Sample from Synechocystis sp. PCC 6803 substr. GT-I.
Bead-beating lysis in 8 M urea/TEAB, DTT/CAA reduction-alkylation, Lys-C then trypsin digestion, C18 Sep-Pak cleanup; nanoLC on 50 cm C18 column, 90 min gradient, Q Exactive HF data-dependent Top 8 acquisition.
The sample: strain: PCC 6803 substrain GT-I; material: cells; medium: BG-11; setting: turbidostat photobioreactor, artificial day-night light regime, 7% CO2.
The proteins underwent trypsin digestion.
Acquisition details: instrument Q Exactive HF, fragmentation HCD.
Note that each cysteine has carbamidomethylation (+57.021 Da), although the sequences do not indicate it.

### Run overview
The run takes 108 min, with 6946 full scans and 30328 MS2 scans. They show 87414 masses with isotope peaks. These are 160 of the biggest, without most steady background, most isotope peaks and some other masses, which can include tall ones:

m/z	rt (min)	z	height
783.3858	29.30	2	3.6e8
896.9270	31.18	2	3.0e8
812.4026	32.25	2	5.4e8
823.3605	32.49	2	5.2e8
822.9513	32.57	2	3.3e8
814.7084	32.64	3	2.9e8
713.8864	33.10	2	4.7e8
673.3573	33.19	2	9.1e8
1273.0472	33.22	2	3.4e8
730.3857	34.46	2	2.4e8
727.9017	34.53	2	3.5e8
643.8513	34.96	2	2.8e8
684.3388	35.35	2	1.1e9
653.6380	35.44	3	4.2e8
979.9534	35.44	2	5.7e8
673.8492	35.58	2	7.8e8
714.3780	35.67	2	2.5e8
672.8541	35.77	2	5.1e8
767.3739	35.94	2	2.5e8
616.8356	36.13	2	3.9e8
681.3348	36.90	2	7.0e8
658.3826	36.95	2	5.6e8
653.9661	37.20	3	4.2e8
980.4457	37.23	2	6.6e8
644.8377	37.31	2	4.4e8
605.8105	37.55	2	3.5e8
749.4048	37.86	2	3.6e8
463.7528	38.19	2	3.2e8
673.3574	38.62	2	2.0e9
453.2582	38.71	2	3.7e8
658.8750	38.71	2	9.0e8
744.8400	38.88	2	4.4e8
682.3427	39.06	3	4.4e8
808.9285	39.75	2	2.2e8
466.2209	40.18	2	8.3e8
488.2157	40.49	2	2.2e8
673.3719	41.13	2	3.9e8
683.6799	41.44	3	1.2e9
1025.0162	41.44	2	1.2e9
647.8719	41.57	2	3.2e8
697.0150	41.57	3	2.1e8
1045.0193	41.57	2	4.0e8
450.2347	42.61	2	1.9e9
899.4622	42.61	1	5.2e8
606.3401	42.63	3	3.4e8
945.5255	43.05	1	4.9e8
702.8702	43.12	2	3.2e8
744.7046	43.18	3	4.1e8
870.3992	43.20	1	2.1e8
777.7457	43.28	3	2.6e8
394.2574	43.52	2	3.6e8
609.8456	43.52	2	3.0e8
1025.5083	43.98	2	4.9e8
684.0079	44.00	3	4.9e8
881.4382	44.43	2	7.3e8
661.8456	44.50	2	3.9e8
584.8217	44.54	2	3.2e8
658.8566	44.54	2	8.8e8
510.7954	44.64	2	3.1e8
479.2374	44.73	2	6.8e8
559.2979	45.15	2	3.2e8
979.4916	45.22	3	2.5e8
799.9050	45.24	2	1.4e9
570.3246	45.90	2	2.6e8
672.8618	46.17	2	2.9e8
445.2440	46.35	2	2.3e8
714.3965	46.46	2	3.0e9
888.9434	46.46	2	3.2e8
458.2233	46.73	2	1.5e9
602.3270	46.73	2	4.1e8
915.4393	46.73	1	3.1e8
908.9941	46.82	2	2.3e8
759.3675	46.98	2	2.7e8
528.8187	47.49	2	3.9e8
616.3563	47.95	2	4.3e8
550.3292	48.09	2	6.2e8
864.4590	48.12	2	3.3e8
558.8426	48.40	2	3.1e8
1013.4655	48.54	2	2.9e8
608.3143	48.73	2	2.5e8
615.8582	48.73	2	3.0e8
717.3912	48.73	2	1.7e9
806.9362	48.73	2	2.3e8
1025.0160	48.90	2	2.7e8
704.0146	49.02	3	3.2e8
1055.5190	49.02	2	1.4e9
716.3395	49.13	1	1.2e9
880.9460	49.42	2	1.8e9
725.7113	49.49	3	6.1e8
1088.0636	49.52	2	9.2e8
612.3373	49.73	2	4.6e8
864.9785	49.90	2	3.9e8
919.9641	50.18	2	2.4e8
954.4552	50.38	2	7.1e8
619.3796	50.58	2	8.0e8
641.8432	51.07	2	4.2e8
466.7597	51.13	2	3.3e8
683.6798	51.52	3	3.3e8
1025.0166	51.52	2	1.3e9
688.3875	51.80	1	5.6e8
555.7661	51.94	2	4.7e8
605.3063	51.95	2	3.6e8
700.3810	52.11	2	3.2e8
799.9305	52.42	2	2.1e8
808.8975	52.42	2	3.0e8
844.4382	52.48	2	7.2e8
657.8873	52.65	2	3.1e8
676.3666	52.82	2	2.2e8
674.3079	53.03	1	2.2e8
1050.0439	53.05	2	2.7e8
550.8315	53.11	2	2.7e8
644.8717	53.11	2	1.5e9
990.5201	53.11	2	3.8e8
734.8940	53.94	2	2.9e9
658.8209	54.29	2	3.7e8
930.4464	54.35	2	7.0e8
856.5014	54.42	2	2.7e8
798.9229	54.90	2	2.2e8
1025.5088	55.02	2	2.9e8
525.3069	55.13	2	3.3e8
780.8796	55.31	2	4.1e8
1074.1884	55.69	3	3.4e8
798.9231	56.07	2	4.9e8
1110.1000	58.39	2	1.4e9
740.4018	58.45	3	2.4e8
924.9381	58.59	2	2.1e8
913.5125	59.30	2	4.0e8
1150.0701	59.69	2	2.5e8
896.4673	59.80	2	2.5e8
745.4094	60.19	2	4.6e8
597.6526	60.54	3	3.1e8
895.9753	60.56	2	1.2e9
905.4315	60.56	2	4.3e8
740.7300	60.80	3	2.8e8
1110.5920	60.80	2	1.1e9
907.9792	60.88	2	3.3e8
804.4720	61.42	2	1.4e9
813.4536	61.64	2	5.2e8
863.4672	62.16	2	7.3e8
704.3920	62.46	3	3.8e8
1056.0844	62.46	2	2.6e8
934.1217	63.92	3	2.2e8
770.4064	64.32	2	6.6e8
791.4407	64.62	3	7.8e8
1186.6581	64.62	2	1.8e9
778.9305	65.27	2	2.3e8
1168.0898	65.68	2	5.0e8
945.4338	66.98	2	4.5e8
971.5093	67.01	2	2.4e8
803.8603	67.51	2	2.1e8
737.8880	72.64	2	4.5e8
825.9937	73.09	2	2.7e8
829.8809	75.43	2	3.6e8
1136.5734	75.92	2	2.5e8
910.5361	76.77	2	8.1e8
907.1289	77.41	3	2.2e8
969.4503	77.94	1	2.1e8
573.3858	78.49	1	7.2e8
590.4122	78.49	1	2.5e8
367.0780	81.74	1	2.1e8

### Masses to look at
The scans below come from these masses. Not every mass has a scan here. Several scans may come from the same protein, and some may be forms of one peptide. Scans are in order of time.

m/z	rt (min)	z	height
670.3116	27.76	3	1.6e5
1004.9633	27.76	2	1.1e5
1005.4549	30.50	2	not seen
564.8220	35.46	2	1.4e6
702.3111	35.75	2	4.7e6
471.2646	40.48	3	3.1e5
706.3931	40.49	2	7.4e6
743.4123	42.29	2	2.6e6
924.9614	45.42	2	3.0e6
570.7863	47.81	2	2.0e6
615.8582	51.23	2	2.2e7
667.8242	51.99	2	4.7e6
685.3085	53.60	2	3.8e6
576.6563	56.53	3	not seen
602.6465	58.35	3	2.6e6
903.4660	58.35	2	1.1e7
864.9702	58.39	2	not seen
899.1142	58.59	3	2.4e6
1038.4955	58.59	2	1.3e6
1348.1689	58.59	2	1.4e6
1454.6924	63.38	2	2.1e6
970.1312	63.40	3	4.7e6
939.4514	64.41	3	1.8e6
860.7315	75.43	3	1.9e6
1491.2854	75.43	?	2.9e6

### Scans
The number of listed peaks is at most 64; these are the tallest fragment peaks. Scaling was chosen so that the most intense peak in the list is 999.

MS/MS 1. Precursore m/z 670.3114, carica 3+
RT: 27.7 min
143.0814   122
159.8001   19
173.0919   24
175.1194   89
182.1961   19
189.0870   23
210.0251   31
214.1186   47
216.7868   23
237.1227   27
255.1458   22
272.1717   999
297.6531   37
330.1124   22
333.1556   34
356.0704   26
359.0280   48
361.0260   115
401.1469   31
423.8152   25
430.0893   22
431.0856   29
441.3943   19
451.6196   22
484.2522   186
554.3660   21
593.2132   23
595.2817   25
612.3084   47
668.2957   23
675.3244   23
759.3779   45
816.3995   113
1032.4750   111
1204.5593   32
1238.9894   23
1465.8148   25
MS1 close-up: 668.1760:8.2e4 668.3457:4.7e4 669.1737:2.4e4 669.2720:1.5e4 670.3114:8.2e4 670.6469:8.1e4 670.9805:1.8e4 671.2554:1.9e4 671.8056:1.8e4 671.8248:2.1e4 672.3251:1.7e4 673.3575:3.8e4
Best hit: AAATSTNTSTASEGFQPDPR (0.99)
Ions assigned: b2 (143.0814) | int(AT) (173.0919) | y1 (175.1194) | int(TS) (189.0870) | b3 (214.1186) | y2-17 (255.1458) | y2 (272.1717) | y5-18(2+) (297.6531) | int(GFQ) (333.1556) | y4 (484.2522) | y5-17 (595.2817) | y5 (612.3084) | y6 (759.3779) | y7 (816.3995) | y9 (1032.4750) | y11 (1204.5593)

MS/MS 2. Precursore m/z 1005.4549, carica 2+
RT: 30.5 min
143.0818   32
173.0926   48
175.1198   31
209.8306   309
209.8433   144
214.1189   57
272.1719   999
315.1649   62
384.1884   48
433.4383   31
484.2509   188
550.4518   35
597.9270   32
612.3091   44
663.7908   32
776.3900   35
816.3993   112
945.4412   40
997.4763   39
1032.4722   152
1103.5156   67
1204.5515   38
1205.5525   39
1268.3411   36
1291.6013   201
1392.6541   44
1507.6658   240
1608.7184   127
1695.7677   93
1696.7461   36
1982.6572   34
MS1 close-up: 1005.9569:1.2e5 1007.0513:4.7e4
Compared with scan 1, the neutral mass is about 0.98 Da heavier. Recurring here: scan 1's b3, y1, y2, y4, y5, y7, y9 and y11.
Best hit: AAATSTN[Deamidated]TSTASEGFQPDPR (0.99)
Ions assigned: b2 (143.0818) | int(AT) (173.0926) | y1 (175.1198) | b3 (214.1189) | y2 (272.1719) | b4 (315.1649) | b5-18 (384.1884) | y4 (484.2509) | y5 (612.3091) | y7 (816.3993) | y8 (945.4412) | y9 (1032.4722) | y10 (1103.5156) | y11 (1204.5515) | y11 iso1 (1205.5525) | y12 (1291.6013) | y13 (1392.6541) | y14 (1507.6658) | y15 (1608.7184) | y16 (1695.7677)

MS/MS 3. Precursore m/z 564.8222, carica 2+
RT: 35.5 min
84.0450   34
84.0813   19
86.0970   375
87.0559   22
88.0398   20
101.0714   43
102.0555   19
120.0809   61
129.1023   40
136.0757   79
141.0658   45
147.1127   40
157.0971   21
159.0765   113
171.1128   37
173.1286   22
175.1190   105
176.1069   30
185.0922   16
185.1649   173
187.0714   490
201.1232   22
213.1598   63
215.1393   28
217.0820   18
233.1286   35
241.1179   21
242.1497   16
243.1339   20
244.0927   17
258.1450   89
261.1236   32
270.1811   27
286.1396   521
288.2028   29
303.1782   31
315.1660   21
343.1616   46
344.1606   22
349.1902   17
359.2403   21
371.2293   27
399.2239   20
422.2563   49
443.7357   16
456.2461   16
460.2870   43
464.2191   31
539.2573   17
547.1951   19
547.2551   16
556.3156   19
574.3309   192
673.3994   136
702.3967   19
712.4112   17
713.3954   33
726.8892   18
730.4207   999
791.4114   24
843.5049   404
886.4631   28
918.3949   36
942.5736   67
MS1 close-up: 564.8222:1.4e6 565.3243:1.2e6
Best hit: GEVIGVNTAIR (0.99)
Ions assigned: imm(E-18) (84.0450) | imm(L/I) (86.0970) | imm(N) (87.0559) | imm(E) (102.0555) | int(GV-28) (129.1023) | int(GV) (157.0971) | a2 (159.0765) | int(IG) (171.1128) | y1 (175.1190) | int(VI-28) (185.1649) | b2 (187.0714) | int(VI) (213.1598) | a3 (258.1450) | int(VIG) (270.1811) | b3 (286.1396) | y2 (288.2028) | int(VNT) (315.1660) | y3 (359.2403) | a4 (371.2293) | b4 (399.2239) | y8(2+) (422.2563) | b5 (456.2461) | y4 (460.2870) | y5 (574.3309) | y6 (673.3994) | y7-18 (712.4112) | y7-17 (713.3954) | y7 (730.4207) | y8 (843.5049) | y9 (942.5736)

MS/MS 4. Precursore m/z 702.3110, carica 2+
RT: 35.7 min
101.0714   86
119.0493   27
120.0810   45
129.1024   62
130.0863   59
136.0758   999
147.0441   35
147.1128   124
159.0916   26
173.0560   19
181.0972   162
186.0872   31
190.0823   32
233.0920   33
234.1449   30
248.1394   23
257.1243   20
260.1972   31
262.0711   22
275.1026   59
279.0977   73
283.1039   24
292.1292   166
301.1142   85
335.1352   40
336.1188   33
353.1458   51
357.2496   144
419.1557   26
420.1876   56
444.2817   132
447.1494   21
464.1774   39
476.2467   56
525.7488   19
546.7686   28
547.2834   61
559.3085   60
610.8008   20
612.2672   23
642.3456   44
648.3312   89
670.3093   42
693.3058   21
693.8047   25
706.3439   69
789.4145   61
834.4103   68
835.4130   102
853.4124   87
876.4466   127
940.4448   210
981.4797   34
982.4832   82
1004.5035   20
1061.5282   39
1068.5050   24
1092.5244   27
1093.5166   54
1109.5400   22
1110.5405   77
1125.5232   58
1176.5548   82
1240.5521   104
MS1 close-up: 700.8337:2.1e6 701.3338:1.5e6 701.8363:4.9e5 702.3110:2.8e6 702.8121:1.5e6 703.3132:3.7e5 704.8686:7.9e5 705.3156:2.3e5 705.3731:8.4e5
Best hit: YN[Deamidated]GQSFM[Oxidation]DSPLK (0.99)
Ions assigned: imm(Q) (101.0714) | imm(F) (120.0810) | y1-18 (129.1024) | y1-17 (130.0863) | imm(Y) (136.0758) | y1 (147.1128) | int(N[Deamidated]G) (173.0560) | int(GQ) (186.0872) | y2 (260.1972) | b2-17 (262.0711) | b2 (279.0977) | int(N[Deamidated]GQ) (301.1142) | b3 (336.1188) | y3 (357.2496) | int(GQSF) (420.1876) | y4 (444.2817) | b4-17 (447.1494) | b4 (464.1774) | y9-18(2+) (525.7488) | y5 (559.3085) | y11-17(2+) (612.2672) | y6-64 (642.3456) | p-64(2+) (670.3093) | p-18(2+) (693.3058) | p-17(2+) (693.8047) | y6 (706.3439) | y7-64 (789.4145) | y7 (853.4124) | y8-64 (876.4466) | y8 (940.4448) | y9-64 (1004.5035) | y10-64 (1061.5282) | y9 (1068.5050) | y10 (1125.5232) | y11-64 (1176.5548) | y11 (1240.5521)

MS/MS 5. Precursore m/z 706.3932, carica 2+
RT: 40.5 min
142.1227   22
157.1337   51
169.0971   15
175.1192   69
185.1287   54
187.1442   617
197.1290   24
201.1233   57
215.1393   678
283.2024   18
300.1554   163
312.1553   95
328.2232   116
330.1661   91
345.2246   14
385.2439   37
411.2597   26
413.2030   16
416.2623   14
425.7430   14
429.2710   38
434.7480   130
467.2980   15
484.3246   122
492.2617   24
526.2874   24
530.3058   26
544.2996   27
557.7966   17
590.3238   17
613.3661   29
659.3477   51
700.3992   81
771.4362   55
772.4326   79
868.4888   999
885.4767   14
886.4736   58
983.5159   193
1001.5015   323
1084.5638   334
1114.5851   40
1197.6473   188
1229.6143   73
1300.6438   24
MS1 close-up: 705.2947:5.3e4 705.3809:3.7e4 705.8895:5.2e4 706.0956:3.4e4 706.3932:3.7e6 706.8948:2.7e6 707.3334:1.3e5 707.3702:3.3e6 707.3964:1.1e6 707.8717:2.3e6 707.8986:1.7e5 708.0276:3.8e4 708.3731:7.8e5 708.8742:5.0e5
Best hit: TIITDPASEPIVR (0.99)
Ions assigned: int(PA) (169.0971) | y1 (175.1192) | a2 (187.1442) | b2-18 (197.1290) | b2 (215.1393) | int(ITD-18) (312.1553) | b3 (328.2232) | int(ITD) (330.1661) | b4-18 (411.2597) | y8-18(2+) (425.7430) | b4 (429.2710) | y8(2+) (434.7480) | y4-17 (467.2980) | y4 (484.3246) | y9(2+) (492.2617) | b5-18 (526.2874) | b5 (544.2996) | y11-18(2+) (590.3238) | y5 (613.3661) | y6 (700.3992) | y7 (771.4362) | y8 (868.4888) | y9 (983.5159) | y10 (1084.5638) | y11 (1197.6473)

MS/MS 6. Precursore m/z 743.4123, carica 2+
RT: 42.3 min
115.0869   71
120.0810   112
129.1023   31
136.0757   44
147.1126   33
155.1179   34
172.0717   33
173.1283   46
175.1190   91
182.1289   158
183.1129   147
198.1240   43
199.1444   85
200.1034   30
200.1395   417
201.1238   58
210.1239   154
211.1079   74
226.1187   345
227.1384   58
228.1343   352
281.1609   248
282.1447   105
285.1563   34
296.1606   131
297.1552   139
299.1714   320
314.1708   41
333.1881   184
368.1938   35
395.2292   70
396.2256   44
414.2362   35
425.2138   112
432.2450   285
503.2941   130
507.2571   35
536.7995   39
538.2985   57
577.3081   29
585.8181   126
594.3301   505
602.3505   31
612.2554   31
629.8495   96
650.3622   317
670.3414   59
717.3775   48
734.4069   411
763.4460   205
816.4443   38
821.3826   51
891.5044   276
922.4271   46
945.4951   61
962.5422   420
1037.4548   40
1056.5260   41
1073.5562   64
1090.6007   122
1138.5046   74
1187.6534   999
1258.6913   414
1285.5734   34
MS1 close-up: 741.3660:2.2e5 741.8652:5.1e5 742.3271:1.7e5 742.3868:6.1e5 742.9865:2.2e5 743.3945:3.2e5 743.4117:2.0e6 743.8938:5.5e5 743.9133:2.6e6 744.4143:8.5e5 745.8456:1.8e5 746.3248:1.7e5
Best hit: QVAPQAQIFAVSAR (0.99)
Ions assigned: imm(F) (120.0810) | y1 (175.1190) | int(PQ-28) (198.1240) | int(QA) (200.1034) | a2 (200.1395) | b2-18 (210.1239) | b2-17 (211.1079) | int(PQ) (226.1187) | b2 (228.1343) | b3-18 (281.1609) | b3-17 (282.1447) | int(APQ) (297.1552) | b3 (299.1714) | y3 (333.1881) | int(APQA) (368.1938) | b4 (396.2256) | int(PQAQ) (425.2138) | y5 (503.2941) | b5-17 (507.2571) | y10-18(2+) (536.7995) | int(PQAQI) (538.2985) | b6-18 (577.3081) | y11-17(2+) (585.8181) | y11(2+) (594.3301) | y12(2+) (629.8495) | y6 (650.3622) | p-18(2+) (734.4069) | y7 (763.4460) | y8 (891.5044) | y9 (962.5422) | y10 (1090.6007) | y11 (1187.6534) | y12 (1258.6913)
Looks chimeric with: VTFTDTGLESEMR (2+, m/z 743.35): b2 (201.1238) | y7 (821.3826) | y8 (922.4271) | y9 (1037.4548) | y10 (1138.5046) | y11 (1285.5734)

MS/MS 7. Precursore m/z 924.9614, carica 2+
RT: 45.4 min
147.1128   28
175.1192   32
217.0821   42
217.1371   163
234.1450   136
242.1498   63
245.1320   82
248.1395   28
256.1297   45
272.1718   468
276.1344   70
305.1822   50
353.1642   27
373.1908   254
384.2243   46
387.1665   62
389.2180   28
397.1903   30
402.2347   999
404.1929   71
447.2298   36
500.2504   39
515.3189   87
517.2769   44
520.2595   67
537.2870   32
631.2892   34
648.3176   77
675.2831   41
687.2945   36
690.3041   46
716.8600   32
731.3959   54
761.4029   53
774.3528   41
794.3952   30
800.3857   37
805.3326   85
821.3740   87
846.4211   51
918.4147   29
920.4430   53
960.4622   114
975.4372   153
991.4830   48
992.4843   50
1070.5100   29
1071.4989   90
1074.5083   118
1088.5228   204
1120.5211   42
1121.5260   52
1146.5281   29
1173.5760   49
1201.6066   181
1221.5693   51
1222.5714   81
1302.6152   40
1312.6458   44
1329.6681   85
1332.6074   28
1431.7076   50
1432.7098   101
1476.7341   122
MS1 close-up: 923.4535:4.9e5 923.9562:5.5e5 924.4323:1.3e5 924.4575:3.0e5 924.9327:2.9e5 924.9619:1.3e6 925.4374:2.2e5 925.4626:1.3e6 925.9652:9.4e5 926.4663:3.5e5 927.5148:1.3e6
Best hit: MLQFQIQNDSEIPASK (0.99)
Ions assigned: y1 (147.1128) | int(SE) (217.0821) | a2 (217.1371) | y2 (234.1450) | int(LQ) (242.1498) | b2 (245.1320) | int(QF-28) (248.1395) | int(PAS) (256.1297) | int(QF) (276.1344) | y3 (305.1822) | b3 (373.1908) | y4-18 (384.2243) | int(LQF) (389.2180) | y4 (402.2347) | int(QFQ) (404.1929) | y5 (515.3189) | int(LQFQ) (517.2769) | b4 (520.2595) | b5-17 (631.2892) | b5 (648.3176) | y7 (731.3959) | b6 (761.4029) | y8 (846.4211) | y9 (960.4622) | y10-18 (1070.5100) | y10-17 (1071.4989) | y10 (1088.5228) | y11 (1201.6066) | y12-17 (1312.6458) | y12 (1329.6681) | y13 (1476.7341)

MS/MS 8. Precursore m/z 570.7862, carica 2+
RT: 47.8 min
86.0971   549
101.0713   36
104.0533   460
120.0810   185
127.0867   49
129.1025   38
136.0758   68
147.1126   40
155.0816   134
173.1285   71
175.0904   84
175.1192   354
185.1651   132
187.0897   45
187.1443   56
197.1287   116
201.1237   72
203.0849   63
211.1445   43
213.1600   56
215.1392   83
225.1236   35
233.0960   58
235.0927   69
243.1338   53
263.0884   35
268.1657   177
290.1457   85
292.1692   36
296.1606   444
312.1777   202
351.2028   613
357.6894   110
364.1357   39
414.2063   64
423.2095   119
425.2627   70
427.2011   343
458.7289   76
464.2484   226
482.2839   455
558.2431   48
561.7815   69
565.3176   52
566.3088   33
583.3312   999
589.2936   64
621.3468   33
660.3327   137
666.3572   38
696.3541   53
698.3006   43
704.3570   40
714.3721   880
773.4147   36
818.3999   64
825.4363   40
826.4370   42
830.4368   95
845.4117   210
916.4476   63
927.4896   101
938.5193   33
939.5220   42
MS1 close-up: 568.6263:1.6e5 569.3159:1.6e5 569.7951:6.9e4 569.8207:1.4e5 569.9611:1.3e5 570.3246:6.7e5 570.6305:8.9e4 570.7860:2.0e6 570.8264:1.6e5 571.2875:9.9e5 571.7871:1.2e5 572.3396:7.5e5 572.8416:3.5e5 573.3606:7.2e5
Best hit: [Gln->pyro-Glu]-QLAMMTGLHR (0.99)
Ions assigned: imm(L/I) (86.0971) | imm(Q) (101.0713) | imm(M) (104.0533) | int(AM-28) (175.0904) | y1 (175.1192) | a2 (197.1287) | int(AM) (203.0849) | b2 (225.1236) | int(MT) (233.0960) | int(MM-28) (235.0927) | int(MM) (263.0884) | a3 (268.1657) | y5(2+) (292.1692) | b3 (296.1606) | y2 (312.1777) | y6(2+) (357.6894) | int(MMT) (364.1357) | y7-18(2+) (414.2063) | y7(2+) (423.2095) | y3 (425.2627) | b4 (427.2011) | y8(2+) (458.7289) | y4 (482.2839) | b5 (558.2431) | p-18(2+) (561.7815) | y5-18 (565.3176) | y5-17 (566.3088) | y5 (583.3312) | b7-18 (698.3006) | y6 (714.3721) | y7 (845.4117) | y8 (916.4476)

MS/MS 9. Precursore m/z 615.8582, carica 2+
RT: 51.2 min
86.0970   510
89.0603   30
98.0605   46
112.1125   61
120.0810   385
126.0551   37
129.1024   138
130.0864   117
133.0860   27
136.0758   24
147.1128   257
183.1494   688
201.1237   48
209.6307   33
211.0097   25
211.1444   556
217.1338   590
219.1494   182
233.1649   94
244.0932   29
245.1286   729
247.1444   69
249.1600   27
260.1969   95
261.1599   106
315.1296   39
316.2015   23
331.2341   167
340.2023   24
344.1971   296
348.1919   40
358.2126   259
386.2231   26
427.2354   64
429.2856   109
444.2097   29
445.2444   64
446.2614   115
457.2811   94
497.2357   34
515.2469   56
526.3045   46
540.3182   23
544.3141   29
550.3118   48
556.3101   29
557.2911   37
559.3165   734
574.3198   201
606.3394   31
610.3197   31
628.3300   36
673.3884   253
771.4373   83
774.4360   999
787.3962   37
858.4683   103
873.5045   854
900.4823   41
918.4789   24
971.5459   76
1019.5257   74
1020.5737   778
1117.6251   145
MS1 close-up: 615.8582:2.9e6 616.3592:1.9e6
Best hit: LPFVTVQDALK (0.99)
Ions assigned: imm(L/I) (86.0970) | imm(F) (120.0810) | y1-18 (129.1024) | y1-17 (130.0864) | y1 (147.1128) | a2 (183.1494) | int(VT) (201.1237) | b2 (211.1444) | int(PF-28) (217.1338) | int(FV-28) (219.1494) | int(QD) (244.0932) | int(PF) (245.1286) | int(FV) (247.1444) | y2 (260.1969) | int(QDA) (315.1296) | y3 (331.2341) | b3-18 (340.2023) | int(PFV) (344.1971) | int(FVT) (348.1919) | b3 (358.2126) | a4 (429.2856) | int(TVQD) (444.2097) | int(PFVT) (445.2444) | y4 (446.2614) | b4 (457.2811) | b5-18 (540.3182) | int(PFVTV) (544.3141) | y10-18(2+) (550.3118) | y5-18 (556.3101) | y5-17 (557.2911) | y10(2+) (559.3165) | y5 (574.3198) | y6 (673.3884) | y7 (774.4360) | y8 (873.5045) | b8 (900.4823) | y9 (1020.5737) | y10 (1117.6251)

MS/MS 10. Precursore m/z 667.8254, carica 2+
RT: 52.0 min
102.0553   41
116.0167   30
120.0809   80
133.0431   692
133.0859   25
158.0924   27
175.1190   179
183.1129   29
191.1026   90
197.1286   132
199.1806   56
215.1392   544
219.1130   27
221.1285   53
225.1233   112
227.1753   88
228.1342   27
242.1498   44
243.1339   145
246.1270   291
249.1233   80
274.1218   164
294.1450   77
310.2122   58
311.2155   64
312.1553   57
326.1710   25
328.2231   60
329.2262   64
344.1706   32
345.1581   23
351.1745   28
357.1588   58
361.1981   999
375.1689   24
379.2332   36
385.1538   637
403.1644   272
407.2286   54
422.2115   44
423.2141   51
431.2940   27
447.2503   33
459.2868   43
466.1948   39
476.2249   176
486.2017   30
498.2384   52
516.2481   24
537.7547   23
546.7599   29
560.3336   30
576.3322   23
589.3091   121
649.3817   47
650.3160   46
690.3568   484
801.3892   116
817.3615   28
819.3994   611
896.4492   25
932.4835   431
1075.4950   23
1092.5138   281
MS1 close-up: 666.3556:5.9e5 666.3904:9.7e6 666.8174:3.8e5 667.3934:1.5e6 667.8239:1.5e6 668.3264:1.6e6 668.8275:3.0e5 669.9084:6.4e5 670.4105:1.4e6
Best hit: ELCLETIDWR (0.99)
Ions assigned: a1 (102.0553) | imm(C(cam)) (133.0431) | y1-17 (158.0924) | y1 (175.1190) | a2 (215.1392) | b2-18 (225.1233) | b2 (243.1339) | int(LC-28) (246.1270) | int(LC) (274.1218) | y2-17 (344.1706) | y2 (361.1981) | a3 (375.1689) | b3-18 (385.1538) | b3 (403.1644) | y3 (476.2249) | b4-18 (498.2384) | b4 (516.2481) | y8-18(2+) (537.7547) | y8(2+) (546.7599) | y4 (589.3091) | y5 (690.3568) | y6-18 (801.3892) | y6 (819.3994) | y7 (932.4835) | y8-17 (1075.4950) | y8 (1092.5138)

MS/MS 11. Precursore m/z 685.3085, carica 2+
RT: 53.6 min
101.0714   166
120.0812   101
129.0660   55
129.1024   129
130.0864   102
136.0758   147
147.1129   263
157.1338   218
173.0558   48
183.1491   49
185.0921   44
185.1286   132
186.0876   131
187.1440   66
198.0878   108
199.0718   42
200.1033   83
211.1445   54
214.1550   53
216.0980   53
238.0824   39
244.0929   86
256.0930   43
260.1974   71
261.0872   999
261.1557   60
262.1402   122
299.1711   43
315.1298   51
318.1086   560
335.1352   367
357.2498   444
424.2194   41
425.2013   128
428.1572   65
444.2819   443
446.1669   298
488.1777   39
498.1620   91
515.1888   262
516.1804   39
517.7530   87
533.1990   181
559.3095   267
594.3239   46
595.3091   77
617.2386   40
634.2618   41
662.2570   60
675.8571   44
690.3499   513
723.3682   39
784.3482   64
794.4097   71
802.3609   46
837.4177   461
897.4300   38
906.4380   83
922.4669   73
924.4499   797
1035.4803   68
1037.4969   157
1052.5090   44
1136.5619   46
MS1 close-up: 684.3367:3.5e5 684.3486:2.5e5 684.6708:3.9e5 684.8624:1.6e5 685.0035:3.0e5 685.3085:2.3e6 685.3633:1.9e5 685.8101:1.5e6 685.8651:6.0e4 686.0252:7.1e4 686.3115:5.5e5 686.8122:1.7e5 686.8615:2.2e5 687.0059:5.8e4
Against scan 4, the neutral mass is about 34.01 Da lighter. Shared peaks include scan 4's y1, y2, y3, y4 and y5.
Best hit: YN[Ammonia-loss]GQSFMDSPLK (0.70); else something else (0.30)
Ions assigned: imm(Q) (101.0714) | imm(F) (120.0812) | y1-18 (129.1024) | y1-17 (130.0864) | imm(Y) (136.0758) | y1 (147.1129) | int(PL-28) (183.1491) | int(SP) (185.0921) | int(GQ) (186.0876) | int(QS-18) (198.0878) | int(PL) (211.1445) | int(QS) (216.0980) | y2 (260.1974) | b2 (261.0872) | b3 (318.1086) | y3 (357.2498) | b4-18 (428.1572) | y4 (444.2819) | b4 (446.1669) | b5-18 (515.1888) | y9-18(2+) (517.7530) | b5 (533.1990) | y5 (559.3095) | b6-18 (662.2570) | y6 (690.3499) | y7 (837.4177) | y8-18 (906.4380) | y8 (924.4499) | y9-17 (1035.4803) | y9 (1052.5090)

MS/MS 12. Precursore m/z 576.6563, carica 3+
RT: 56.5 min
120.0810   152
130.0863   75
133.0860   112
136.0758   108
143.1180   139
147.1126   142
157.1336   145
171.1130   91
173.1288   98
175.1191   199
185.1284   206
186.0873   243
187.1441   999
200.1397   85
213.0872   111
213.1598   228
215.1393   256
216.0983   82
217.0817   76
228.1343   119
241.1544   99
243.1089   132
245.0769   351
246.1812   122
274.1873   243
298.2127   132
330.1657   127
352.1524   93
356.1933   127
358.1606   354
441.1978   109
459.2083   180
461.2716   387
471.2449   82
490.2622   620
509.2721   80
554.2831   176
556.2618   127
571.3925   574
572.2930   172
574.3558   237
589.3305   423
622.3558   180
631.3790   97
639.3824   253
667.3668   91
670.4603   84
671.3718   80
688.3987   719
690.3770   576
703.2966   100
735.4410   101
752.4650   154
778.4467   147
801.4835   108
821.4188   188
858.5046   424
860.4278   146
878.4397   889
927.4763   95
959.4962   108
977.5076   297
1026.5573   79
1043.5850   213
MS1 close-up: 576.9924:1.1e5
Best hit: TIDELLGQGLNLSQVK (0.99)
Ions assigned: y1-17 (130.0863) | y1 (147.1126) | a2 (187.1441) | b2 (215.1393) | int(GQG) (243.1089) | y2 (246.1812) | b3 (330.1657) | int(LGQG) (356.1933) | int(IDE) (358.1606) | b4-18 (441.1978) | b4 (459.2083) | y4 (461.2716) | int(IDEL) (471.2449) | b5-18 (554.2831) | b5 (572.2930) | y5 (574.3558) | b6-18 (667.3668) | y6-17 (671.3718) | y6 (688.3987) | y7 (801.4835) | y8 (858.5046) | b9 (927.4763) | y10-17 (1026.5573) | y10 (1043.5850)
Looks chimeric with: IALVNAGIVGMTVSEVR (3+, m/z 576.99): y1 (175.1191) | b2 (185.1284) | y2 (274.1873) | b3 (298.2127) | y4 (490.2622) | y5 (589.3305) | b7 (639.3824) | y6 (690.3770) | b8 (752.4650) | y7 (821.4188) | y8 (878.4397) | y9 (977.5076)

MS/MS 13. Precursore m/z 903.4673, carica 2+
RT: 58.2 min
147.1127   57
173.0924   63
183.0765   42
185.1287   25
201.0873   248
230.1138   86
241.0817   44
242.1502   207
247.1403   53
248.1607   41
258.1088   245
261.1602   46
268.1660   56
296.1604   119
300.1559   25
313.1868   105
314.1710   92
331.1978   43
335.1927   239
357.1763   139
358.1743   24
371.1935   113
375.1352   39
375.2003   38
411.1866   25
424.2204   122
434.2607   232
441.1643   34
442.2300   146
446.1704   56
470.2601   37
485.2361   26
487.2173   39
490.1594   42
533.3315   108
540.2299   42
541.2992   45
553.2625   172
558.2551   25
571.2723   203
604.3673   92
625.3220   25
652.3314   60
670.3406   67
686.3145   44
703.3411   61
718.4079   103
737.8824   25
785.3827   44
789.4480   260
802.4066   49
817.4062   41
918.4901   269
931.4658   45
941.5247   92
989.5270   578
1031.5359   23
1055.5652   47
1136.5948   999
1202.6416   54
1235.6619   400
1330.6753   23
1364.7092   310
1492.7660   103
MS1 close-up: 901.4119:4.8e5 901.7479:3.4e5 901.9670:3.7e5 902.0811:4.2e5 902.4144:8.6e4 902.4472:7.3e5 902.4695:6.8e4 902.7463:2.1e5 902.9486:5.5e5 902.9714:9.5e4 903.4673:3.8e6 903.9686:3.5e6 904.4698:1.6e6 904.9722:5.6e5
Best hit: EALQEVFAEANAVVSTK (0.99)
Ions assigned: y1 (147.1127) | a2 (173.0924) | b2-18 (183.0765) | int(AL) (185.1287) | b2 (201.0873) | int(QE-28) (230.1138) | int(LQ) (242.1502) | y2 (248.1607) | int(QE) (258.1088) | b3-18 (296.1604) | int(ALQ) (313.1868) | b3 (314.1710) | y3 (335.1927) | int(QEV) (357.1763) | int(LQE) (371.1935) | b4-18 (424.2204) | y4 (434.2607) | b4 (442.2300) | int(LQEV) (470.2601) | y5 (533.3315) | b5-18 (553.2625) | b5 (571.2723) | y6 (604.3673) | b6-18 (652.3314) | b6 (670.3406) | y7 (718.4079) | y14-18(2+) (737.8824) | y8 (789.4480) | b7 (817.4062) | y9 (918.4901) | y10 (989.5270) | y11 (1136.5948) | y12 (1235.6619) | y13 (1364.7092) | y14 (1492.7660)

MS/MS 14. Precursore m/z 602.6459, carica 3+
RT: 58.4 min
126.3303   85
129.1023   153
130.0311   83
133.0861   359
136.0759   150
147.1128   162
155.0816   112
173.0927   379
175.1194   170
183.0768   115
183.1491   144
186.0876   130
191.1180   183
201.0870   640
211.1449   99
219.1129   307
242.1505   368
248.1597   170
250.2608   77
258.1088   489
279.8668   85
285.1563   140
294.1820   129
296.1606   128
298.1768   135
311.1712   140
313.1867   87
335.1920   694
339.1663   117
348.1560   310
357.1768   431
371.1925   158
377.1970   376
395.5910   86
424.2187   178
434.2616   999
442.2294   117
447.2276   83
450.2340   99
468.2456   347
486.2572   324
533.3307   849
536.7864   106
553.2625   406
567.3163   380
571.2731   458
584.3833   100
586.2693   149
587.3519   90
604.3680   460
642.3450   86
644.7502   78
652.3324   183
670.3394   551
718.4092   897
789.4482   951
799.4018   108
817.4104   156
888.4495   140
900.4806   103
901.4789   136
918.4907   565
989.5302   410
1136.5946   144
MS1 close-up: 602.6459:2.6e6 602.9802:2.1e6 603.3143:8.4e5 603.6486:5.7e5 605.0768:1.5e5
Same neutral mass as scan 13, at another charge and at about the same time. Recurring here: scan 13's y4, y5, y6, y7, y8, y9, y10 and y11.
Best hit: EALQEVFAEANAVVSTK (0.99)
Ions assigned: y1-18 (129.1023) | y1 (147.1128) | a2 (173.0927) | b2-18 (183.0768) | int(AN) (186.0876) | int(FA-28) (191.1180) | b2 (201.0870) | int(FA) (219.1129) | int(LQ) (242.1505) | y2 (248.1597) | int(QE) (258.1088) | int(NAV) (285.1563) | b3-18 (296.1606) | int(ALQ) (313.1867) | y3 (335.1920) | int(QEV-18) (339.1663) | int(FAE) (348.1560) | int(QEV) (357.1768) | int(LQE) (371.1925) | b4-18 (424.2187) | y4 (434.2616) | b4 (442.2294) | int(EVFA) (447.2276) | y10-18(2+) (486.2572) | y5 (533.3307) | b5-18 (553.2625) | b5 (571.2731) | y6 (604.3680) | a6 (642.3450) | b6-18 (652.3324) | b6 (670.3394) | y7 (718.4092) | y8 (789.4482) | b7-18 (799.4018) | b7 (817.4104) | b8 (888.4495) | y9-18 (900.4806) | y9 (918.4907) | y10 (989.5302) | y11 (1136.5946)

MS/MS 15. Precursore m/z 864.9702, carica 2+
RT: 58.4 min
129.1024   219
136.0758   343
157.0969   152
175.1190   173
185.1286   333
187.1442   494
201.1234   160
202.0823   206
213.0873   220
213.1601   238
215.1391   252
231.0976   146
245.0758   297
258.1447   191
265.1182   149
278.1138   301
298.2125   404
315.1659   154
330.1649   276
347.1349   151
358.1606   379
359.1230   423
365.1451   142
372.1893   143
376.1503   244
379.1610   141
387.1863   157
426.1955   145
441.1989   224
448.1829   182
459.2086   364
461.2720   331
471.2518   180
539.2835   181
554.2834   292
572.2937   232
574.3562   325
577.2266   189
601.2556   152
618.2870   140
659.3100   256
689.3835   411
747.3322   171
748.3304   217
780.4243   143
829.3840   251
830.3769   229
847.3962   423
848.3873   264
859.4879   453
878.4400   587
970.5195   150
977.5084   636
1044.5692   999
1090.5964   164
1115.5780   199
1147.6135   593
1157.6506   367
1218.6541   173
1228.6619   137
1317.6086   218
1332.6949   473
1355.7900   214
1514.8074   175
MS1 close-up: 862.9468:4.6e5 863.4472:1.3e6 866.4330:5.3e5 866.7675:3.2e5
Relative to scan 12, this peptide measures about 0.98 Da heavier. The peaks in common include scan 12's b2, b3, b4, b5, y4 and y5. Shifted by that mass: scan 12's y6 to 689.3835, y8 to 859.4879, y10 to 1044.5692.
Best hit: TIDELLGQGLN[Deamidated]LSQVK (0.99)
Ions assigned: y1-18 (129.1024) | a2 (187.1442) | b2 (215.1391) | int(SQV) (315.1659) | b3 (330.1649) | int(IDE) (358.1606) | b4-18 (441.1989) | b4 (459.2086) | y4 (461.2720) | b5-18 (554.2834) | b5 (572.2937) | y5 (574.3562) | y6 (689.3835) | y8 (859.4879) | y9-17 (970.5195) | y10 (1044.5692) | y11 (1157.6506) | y14 (1514.8074)

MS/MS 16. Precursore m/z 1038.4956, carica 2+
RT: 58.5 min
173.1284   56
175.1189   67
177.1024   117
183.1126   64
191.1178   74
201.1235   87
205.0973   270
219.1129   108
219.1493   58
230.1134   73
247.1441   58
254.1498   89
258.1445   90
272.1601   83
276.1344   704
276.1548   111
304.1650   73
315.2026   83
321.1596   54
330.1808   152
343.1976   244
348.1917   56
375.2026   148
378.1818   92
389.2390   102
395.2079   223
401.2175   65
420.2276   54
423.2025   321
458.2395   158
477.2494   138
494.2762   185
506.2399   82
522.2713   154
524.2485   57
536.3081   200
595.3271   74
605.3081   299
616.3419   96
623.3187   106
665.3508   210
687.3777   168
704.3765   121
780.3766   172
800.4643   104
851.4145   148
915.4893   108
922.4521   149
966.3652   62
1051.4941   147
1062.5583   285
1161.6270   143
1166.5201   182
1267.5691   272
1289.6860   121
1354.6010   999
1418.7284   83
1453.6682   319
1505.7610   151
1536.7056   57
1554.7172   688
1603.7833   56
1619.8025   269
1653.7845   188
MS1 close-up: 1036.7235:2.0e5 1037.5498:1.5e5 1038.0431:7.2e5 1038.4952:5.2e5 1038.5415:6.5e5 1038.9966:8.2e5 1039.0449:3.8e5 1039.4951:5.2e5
Best hit: GFAFVTVSTDEAADEFIEK (0.99)
Ions assigned: int(VT-28) (173.1284) | a2 (177.1024) | int(VT-18) (183.1126) | int(FA-28) (191.1178) | int(VT) (201.1235) | b2 (205.0973) | int(FA) (219.1129) | int(FV-28) (219.1493) | int(FV) (247.1441) | y2-18 (258.1445) | b3 (276.1344) | y2 (276.1548) | int(FVT-18) (330.1808) | int(FVT) (348.1917) | y3 (389.2390) | a4 (395.2079) | b4 (423.2025) | a5 (494.2762) | b5 (522.2713) | y4 (536.3081) | a6 (595.3271) | b6-18 (605.3081) | b6 (623.3187) | y5 (665.3508) | b7-18 (704.3765) | y6 (780.3766) | y7 (851.4145) | y8 (922.4521) | y9 (1051.4941) | y10 (1166.5201) | y11 (1267.5691) | y12 (1354.6010) | y13 (1453.6682) | y14-18 (1536.7056) | y14 (1554.7172) | y15 (1653.7845)

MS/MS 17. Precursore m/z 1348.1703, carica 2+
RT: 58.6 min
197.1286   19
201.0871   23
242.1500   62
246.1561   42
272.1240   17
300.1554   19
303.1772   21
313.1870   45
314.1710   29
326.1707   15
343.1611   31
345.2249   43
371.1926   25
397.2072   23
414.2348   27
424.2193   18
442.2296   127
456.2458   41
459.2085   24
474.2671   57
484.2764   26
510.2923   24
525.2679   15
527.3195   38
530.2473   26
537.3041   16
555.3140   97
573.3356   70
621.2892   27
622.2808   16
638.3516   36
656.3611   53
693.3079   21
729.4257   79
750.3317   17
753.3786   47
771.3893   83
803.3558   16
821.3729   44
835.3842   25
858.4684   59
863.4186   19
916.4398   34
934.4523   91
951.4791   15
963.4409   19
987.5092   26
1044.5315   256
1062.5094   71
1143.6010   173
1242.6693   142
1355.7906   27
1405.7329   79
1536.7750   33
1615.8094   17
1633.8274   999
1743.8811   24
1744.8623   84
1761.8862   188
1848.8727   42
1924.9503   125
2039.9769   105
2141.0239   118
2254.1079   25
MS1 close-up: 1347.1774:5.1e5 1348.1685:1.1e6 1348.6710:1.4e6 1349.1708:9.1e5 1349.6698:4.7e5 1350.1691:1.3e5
Best hit: AAVAELTDYQPMYVVGEEGVVEVAR (0.99)
Ions assigned: int(AE) (201.0871) | b3 (242.1500) | y2 (246.1561) | int(VAE) (300.1554) | b4 (313.1870) | int(AEL) (314.1710) | y3 (345.2249) | int(AVAE) (371.1926) | a5 (414.2348) | b5-18 (424.2193) | b5 (442.2296) | int(ELTD) (459.2085) | y4 (474.2671) | a6 (527.3195) | b6-18 (537.3041) | b6 (555.3140) | y5 (573.3356) | b7-18 (638.3516) | b7 (656.3611) | y7 (729.4257) | b8-18 (753.3786) | b8 (771.3893) | y8 (858.4684) | b9-18 (916.4398) | b9 (934.4523) | y9 (987.5092) | y10 (1044.5315) | b10 (1062.5094) | y11 (1143.6010) | y12 (1242.6693) | y13 (1405.7329) | y14 (1536.7750) | y15-18 (1615.8094) | y15 (1633.8274) | y16-18 (1743.8811) | y16-17 (1744.8623) | y16 (1761.8862) | y17 (1924.9503) | y18 (2039.9769) | y19 (2141.0239) | y20 (2254.1079)

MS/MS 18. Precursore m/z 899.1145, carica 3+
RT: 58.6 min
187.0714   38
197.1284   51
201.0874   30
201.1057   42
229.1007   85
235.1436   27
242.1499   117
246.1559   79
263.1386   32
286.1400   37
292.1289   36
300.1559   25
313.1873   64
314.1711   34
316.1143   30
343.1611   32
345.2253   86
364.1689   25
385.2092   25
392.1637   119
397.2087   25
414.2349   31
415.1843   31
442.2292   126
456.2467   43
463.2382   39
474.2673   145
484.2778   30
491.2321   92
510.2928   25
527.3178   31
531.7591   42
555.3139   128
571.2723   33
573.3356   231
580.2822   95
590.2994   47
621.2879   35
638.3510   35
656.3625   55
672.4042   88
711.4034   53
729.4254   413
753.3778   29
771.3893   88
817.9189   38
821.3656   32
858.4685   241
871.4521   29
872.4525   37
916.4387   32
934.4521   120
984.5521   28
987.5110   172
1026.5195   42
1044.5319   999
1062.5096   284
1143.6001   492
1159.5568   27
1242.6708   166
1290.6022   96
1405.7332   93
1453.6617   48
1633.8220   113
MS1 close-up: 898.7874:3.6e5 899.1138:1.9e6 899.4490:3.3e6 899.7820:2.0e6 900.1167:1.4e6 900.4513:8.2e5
Same neutral mass as scan 17, in a different charge state and at about the same time. Shared peaks include scan 17's y7, y8, y9, y10, y11, y12, y13 and y15.
Best hit: AAVAELTDYQPMYVVGEEGVVEVAR (0.99)
Ions assigned: int(GE) (187.0714) | int(AE) (201.0874) | int(PM-28) (201.1057) | int(PM) (229.1007) | int(YV-28) (235.1436) | b3 (242.1499) | y2 (246.1559) | int(YV) (263.1386) | int(VGE) (286.1400) | int(YQ) (292.1289) | int(VAE) (300.1559) | b4 (313.1873) | int(AEL) (314.1711) | int(GEE) (316.1143) | y3 (345.2253) | int(VVGE) (385.2092) | int(PMY) (392.1637) | a5 (414.2349) | int(VGEE) (415.1843) | b5 (442.2292) | y4 (474.2673) | int(PMYV) (491.2321) | a6 (527.3178) | b6 (555.3139) | y5 (573.3356) | int(PMYVV) (590.2994) | b7-18 (638.3510) | b7 (656.3625) | y6 (672.4042) | y7 (729.4254) | b8-18 (753.3778) | b8 (771.3893) | y8 (858.4685) | b9-18 (916.4387) | b9 (934.4521) | y9 (987.5110) | y10-18 (1026.5195) | y10 (1044.5319) | b10 (1062.5096) | y11 (1143.6001) | b11 (1159.5568) | y12 (1242.6708) | b12 (1290.6022) | y13 (1405.7332) | b13 (1453.6617) | y15 (1633.8220)

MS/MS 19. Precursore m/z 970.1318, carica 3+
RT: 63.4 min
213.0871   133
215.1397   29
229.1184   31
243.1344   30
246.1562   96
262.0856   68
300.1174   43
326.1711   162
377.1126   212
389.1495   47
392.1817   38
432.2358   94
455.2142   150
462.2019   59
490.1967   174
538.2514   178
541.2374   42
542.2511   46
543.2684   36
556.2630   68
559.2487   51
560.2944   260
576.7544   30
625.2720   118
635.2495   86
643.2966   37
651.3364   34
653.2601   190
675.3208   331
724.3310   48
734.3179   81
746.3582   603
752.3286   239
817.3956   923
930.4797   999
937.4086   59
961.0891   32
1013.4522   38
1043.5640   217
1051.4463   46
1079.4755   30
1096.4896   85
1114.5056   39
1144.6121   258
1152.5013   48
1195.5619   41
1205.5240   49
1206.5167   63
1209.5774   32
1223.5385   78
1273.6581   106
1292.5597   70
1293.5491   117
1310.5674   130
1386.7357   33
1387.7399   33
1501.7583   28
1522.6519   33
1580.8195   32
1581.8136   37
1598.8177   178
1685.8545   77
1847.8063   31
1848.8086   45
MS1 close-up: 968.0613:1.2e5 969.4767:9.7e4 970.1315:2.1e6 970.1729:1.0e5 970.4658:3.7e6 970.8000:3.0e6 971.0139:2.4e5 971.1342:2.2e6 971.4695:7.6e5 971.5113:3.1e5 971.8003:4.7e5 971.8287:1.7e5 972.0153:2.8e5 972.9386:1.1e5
Best hit: TCDLYVGQNTASPDLETILAADQWAR (0.99)
Ions assigned: int(PD) (213.0871) | int(TI) (215.1397) | int(DL) (229.1184) | int(LE) (243.1344) | y2 (246.1562) | b2 (262.0856) | int(SPD) (300.1174) | int(PDL) (326.1711) | b3 (377.1126) | int(CDL) (389.1495) | int(DLY) (392.1817) | y3 (432.2358) | int(PDLE) (455.2142) | a4 (462.2019) | b4 (490.1967) | y4-17 (543.2684) | int(PDLET) (556.2630) | y4 (560.2944) | b5-18 (635.2495) | b5 (653.2601) | y5 (675.3208) | a6 (724.3310) | b6-18 (734.3179) | y6 (746.3582) | b6 (752.3286) | y7 (817.3956) | y8 (930.4797) | b8 (937.4086) | y9 (1043.5640) | b9 (1051.4463) | y10 (1144.6121) | b10 (1152.5013) | b11-18 (1205.5240) | b11-17 (1206.5167) | b11 (1223.5385) | y11 (1273.6581) | b12-18 (1292.5597) | b12-17 (1293.5491) | b12 (1310.5674) | y12 (1386.7357) | y12 iso1 (1387.7399) | y13 (1501.7583) | b14 (1522.6519) | y14-18 (1580.8195) | y14-18 iso1 (1581.8136) | y14 (1598.8177) | y15 (1685.8545) | b17-18 (1847.8063) | b17-17 (1848.8086)

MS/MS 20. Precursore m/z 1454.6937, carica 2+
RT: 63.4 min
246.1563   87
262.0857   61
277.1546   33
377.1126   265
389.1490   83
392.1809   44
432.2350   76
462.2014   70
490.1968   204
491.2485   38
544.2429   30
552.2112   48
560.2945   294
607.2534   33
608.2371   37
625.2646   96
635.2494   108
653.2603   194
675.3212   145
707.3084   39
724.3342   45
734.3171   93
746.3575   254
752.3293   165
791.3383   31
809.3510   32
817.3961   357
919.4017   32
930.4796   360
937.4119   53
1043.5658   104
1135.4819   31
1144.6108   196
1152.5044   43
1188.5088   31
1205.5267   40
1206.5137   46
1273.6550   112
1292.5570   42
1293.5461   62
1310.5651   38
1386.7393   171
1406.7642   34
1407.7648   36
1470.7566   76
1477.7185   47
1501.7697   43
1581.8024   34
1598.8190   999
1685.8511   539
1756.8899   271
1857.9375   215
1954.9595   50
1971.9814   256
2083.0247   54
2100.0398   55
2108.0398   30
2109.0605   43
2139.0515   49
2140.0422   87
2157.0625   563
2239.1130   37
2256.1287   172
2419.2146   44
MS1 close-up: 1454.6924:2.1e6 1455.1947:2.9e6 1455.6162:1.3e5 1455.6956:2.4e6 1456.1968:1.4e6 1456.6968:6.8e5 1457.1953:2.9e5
Same neutral mass as scan 19, in a different charge state and at about the same time. Shared peaks include that scan's y8, y9, y10, y11, y12, y13, y14 and y15.
Best hit: TCDLYVGQNTASPDLETILAADQWAR (0.99)
Ions assigned: y2 (246.1563) | b2 (262.0857) | int(LY) (277.1546) | b3 (377.1126) | int(CDL) (389.1490) | int(DLY) (392.1809) | y3 (432.2350) | a4 (462.2014) | b4 (490.1968) | int(DLYV) (491.2485) | int(CDLY) (552.2112) | y4 (560.2945) | a5 (625.2646) | b5-18 (635.2494) | b5 (653.2603) | y5 (675.3212) | a6 (724.3342) | b6-18 (734.3171) | y6 (746.3575) | b6 (752.3293) | b7-18 (791.3383) | b7 (809.3510) | y7 (817.3961) | b8-18 (919.4017) | y8 (930.4796) | b8 (937.4119) | y9 (1043.5658) | b10-17 (1135.4819) | y10 (1144.6108) | b10 (1152.5044) | b11-18 (1205.5267) | b11-17 (1206.5137) | y11 (1273.6550) | b12-18 (1292.5570) | b12-17 (1293.5461) | b12 (1310.5651) | y12 (1386.7393) | y13 (1501.7697) | y14-17 (1581.8024) | y14 (1598.8190) | y15 (1685.8511) | y16 (1756.8899) | y17 (1857.9375) | y18-17 (1954.9595) | y18 (1971.9814) | y19-17 (2083.0247) | y19 (2100.0398) | y20-18 (2139.0515) | y20-17 (2140.0422) | y20 (2157.0625) | y21-17 (2239.1130) | y21 (2256.1287)

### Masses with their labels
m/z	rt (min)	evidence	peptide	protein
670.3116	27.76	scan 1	AAATSTNTSTASEGFQPDPR	RNA-binding protein (Q55765)
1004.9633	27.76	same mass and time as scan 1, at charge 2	AAATSTNTSTASEGFQPDPR	RNA-binding protein (Q55765)
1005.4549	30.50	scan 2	AAATSTN[Deamidated]TSTASEGFQPDPR	RNA-binding protein (Q55765)
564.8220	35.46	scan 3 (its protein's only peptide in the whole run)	GEVIGVNTAIR	hhoB (rests on one peptide)
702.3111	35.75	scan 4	YN[Deamidated]GQSFM[Oxidation]DSPLK	RNA-binding protein (Q55765)
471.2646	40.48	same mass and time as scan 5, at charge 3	TIITDPASEPIVR	Sll1961 protein (P73804)
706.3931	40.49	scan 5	TIITDPASEPIVR	Sll1961 protein (P73804)
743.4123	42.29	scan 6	QVAPQAQIFAVSAR	hypB
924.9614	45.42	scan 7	MLQFQIQNDSEIPASK	Sll1961 protein (P73804)
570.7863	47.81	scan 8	[Gln->pyro-Glu]-QLAMMTGLHR	Sll1961 protein (P73804)
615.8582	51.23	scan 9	LPFVTVQDALK	dxr
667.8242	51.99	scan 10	ELCLETIDWR	Sll1961 protein (P73804)
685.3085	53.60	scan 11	YN[Ammonia-loss]GQSFMDSPLK (uncertain)	RNA-binding protein (Q55765), if the peptide is right
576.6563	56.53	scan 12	TIDELLGQGLNLSQVK	Sll1961 protein (P73804)
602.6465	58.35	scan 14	EALQEVFAEANAVVSTK	RNA-binding protein (Q55765)
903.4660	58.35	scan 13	EALQEVFAEANAVVSTK	RNA-binding protein (Q55765)
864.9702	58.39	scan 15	TIDELLGQGLN[Deamidated]LSQVK	Sll1961 protein (P73804)
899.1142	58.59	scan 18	AAVAELTDYQPMYVVGEEGVVEVAR	dxr
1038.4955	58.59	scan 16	GFAFVTVSTDEAADEFIEK	RNA-binding protein (Q55765)
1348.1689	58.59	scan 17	AAVAELTDYQPMYVVGEEGVVEVAR	dxr
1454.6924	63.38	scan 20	TCDLYVGQNTASPDLETILAADQWAR	dxr
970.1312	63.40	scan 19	TCDLYVGQNTASPDLETILAADQWAR	dxr
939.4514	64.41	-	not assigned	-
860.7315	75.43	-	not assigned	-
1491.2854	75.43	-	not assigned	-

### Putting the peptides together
- Scans 1, 2, 4, 13, 14 and 16: 4 peptides of RNA-binding protein (slr0193, Q55765). These scans cover residues 18-34, 46-76 and 116-135 of its 151 residues. Scan 11 may belong here too.
- Scans 5, 7, 8, 10, 12 and 15: 5 peptides of Sll1961 protein (sll1961, P73804). These scans cover residues 46-61, 87-96, 151-176 and 322-334 of its 388 residues.
- Scans 9, 17, 18, 19 and 20: 3 peptides of 1-deoxy-D-xylulose 5-phosphate reductoisomerase (dxr, Q55663). These scans cover residues 68-92, 190-200 and 355-380 of its 394 residues.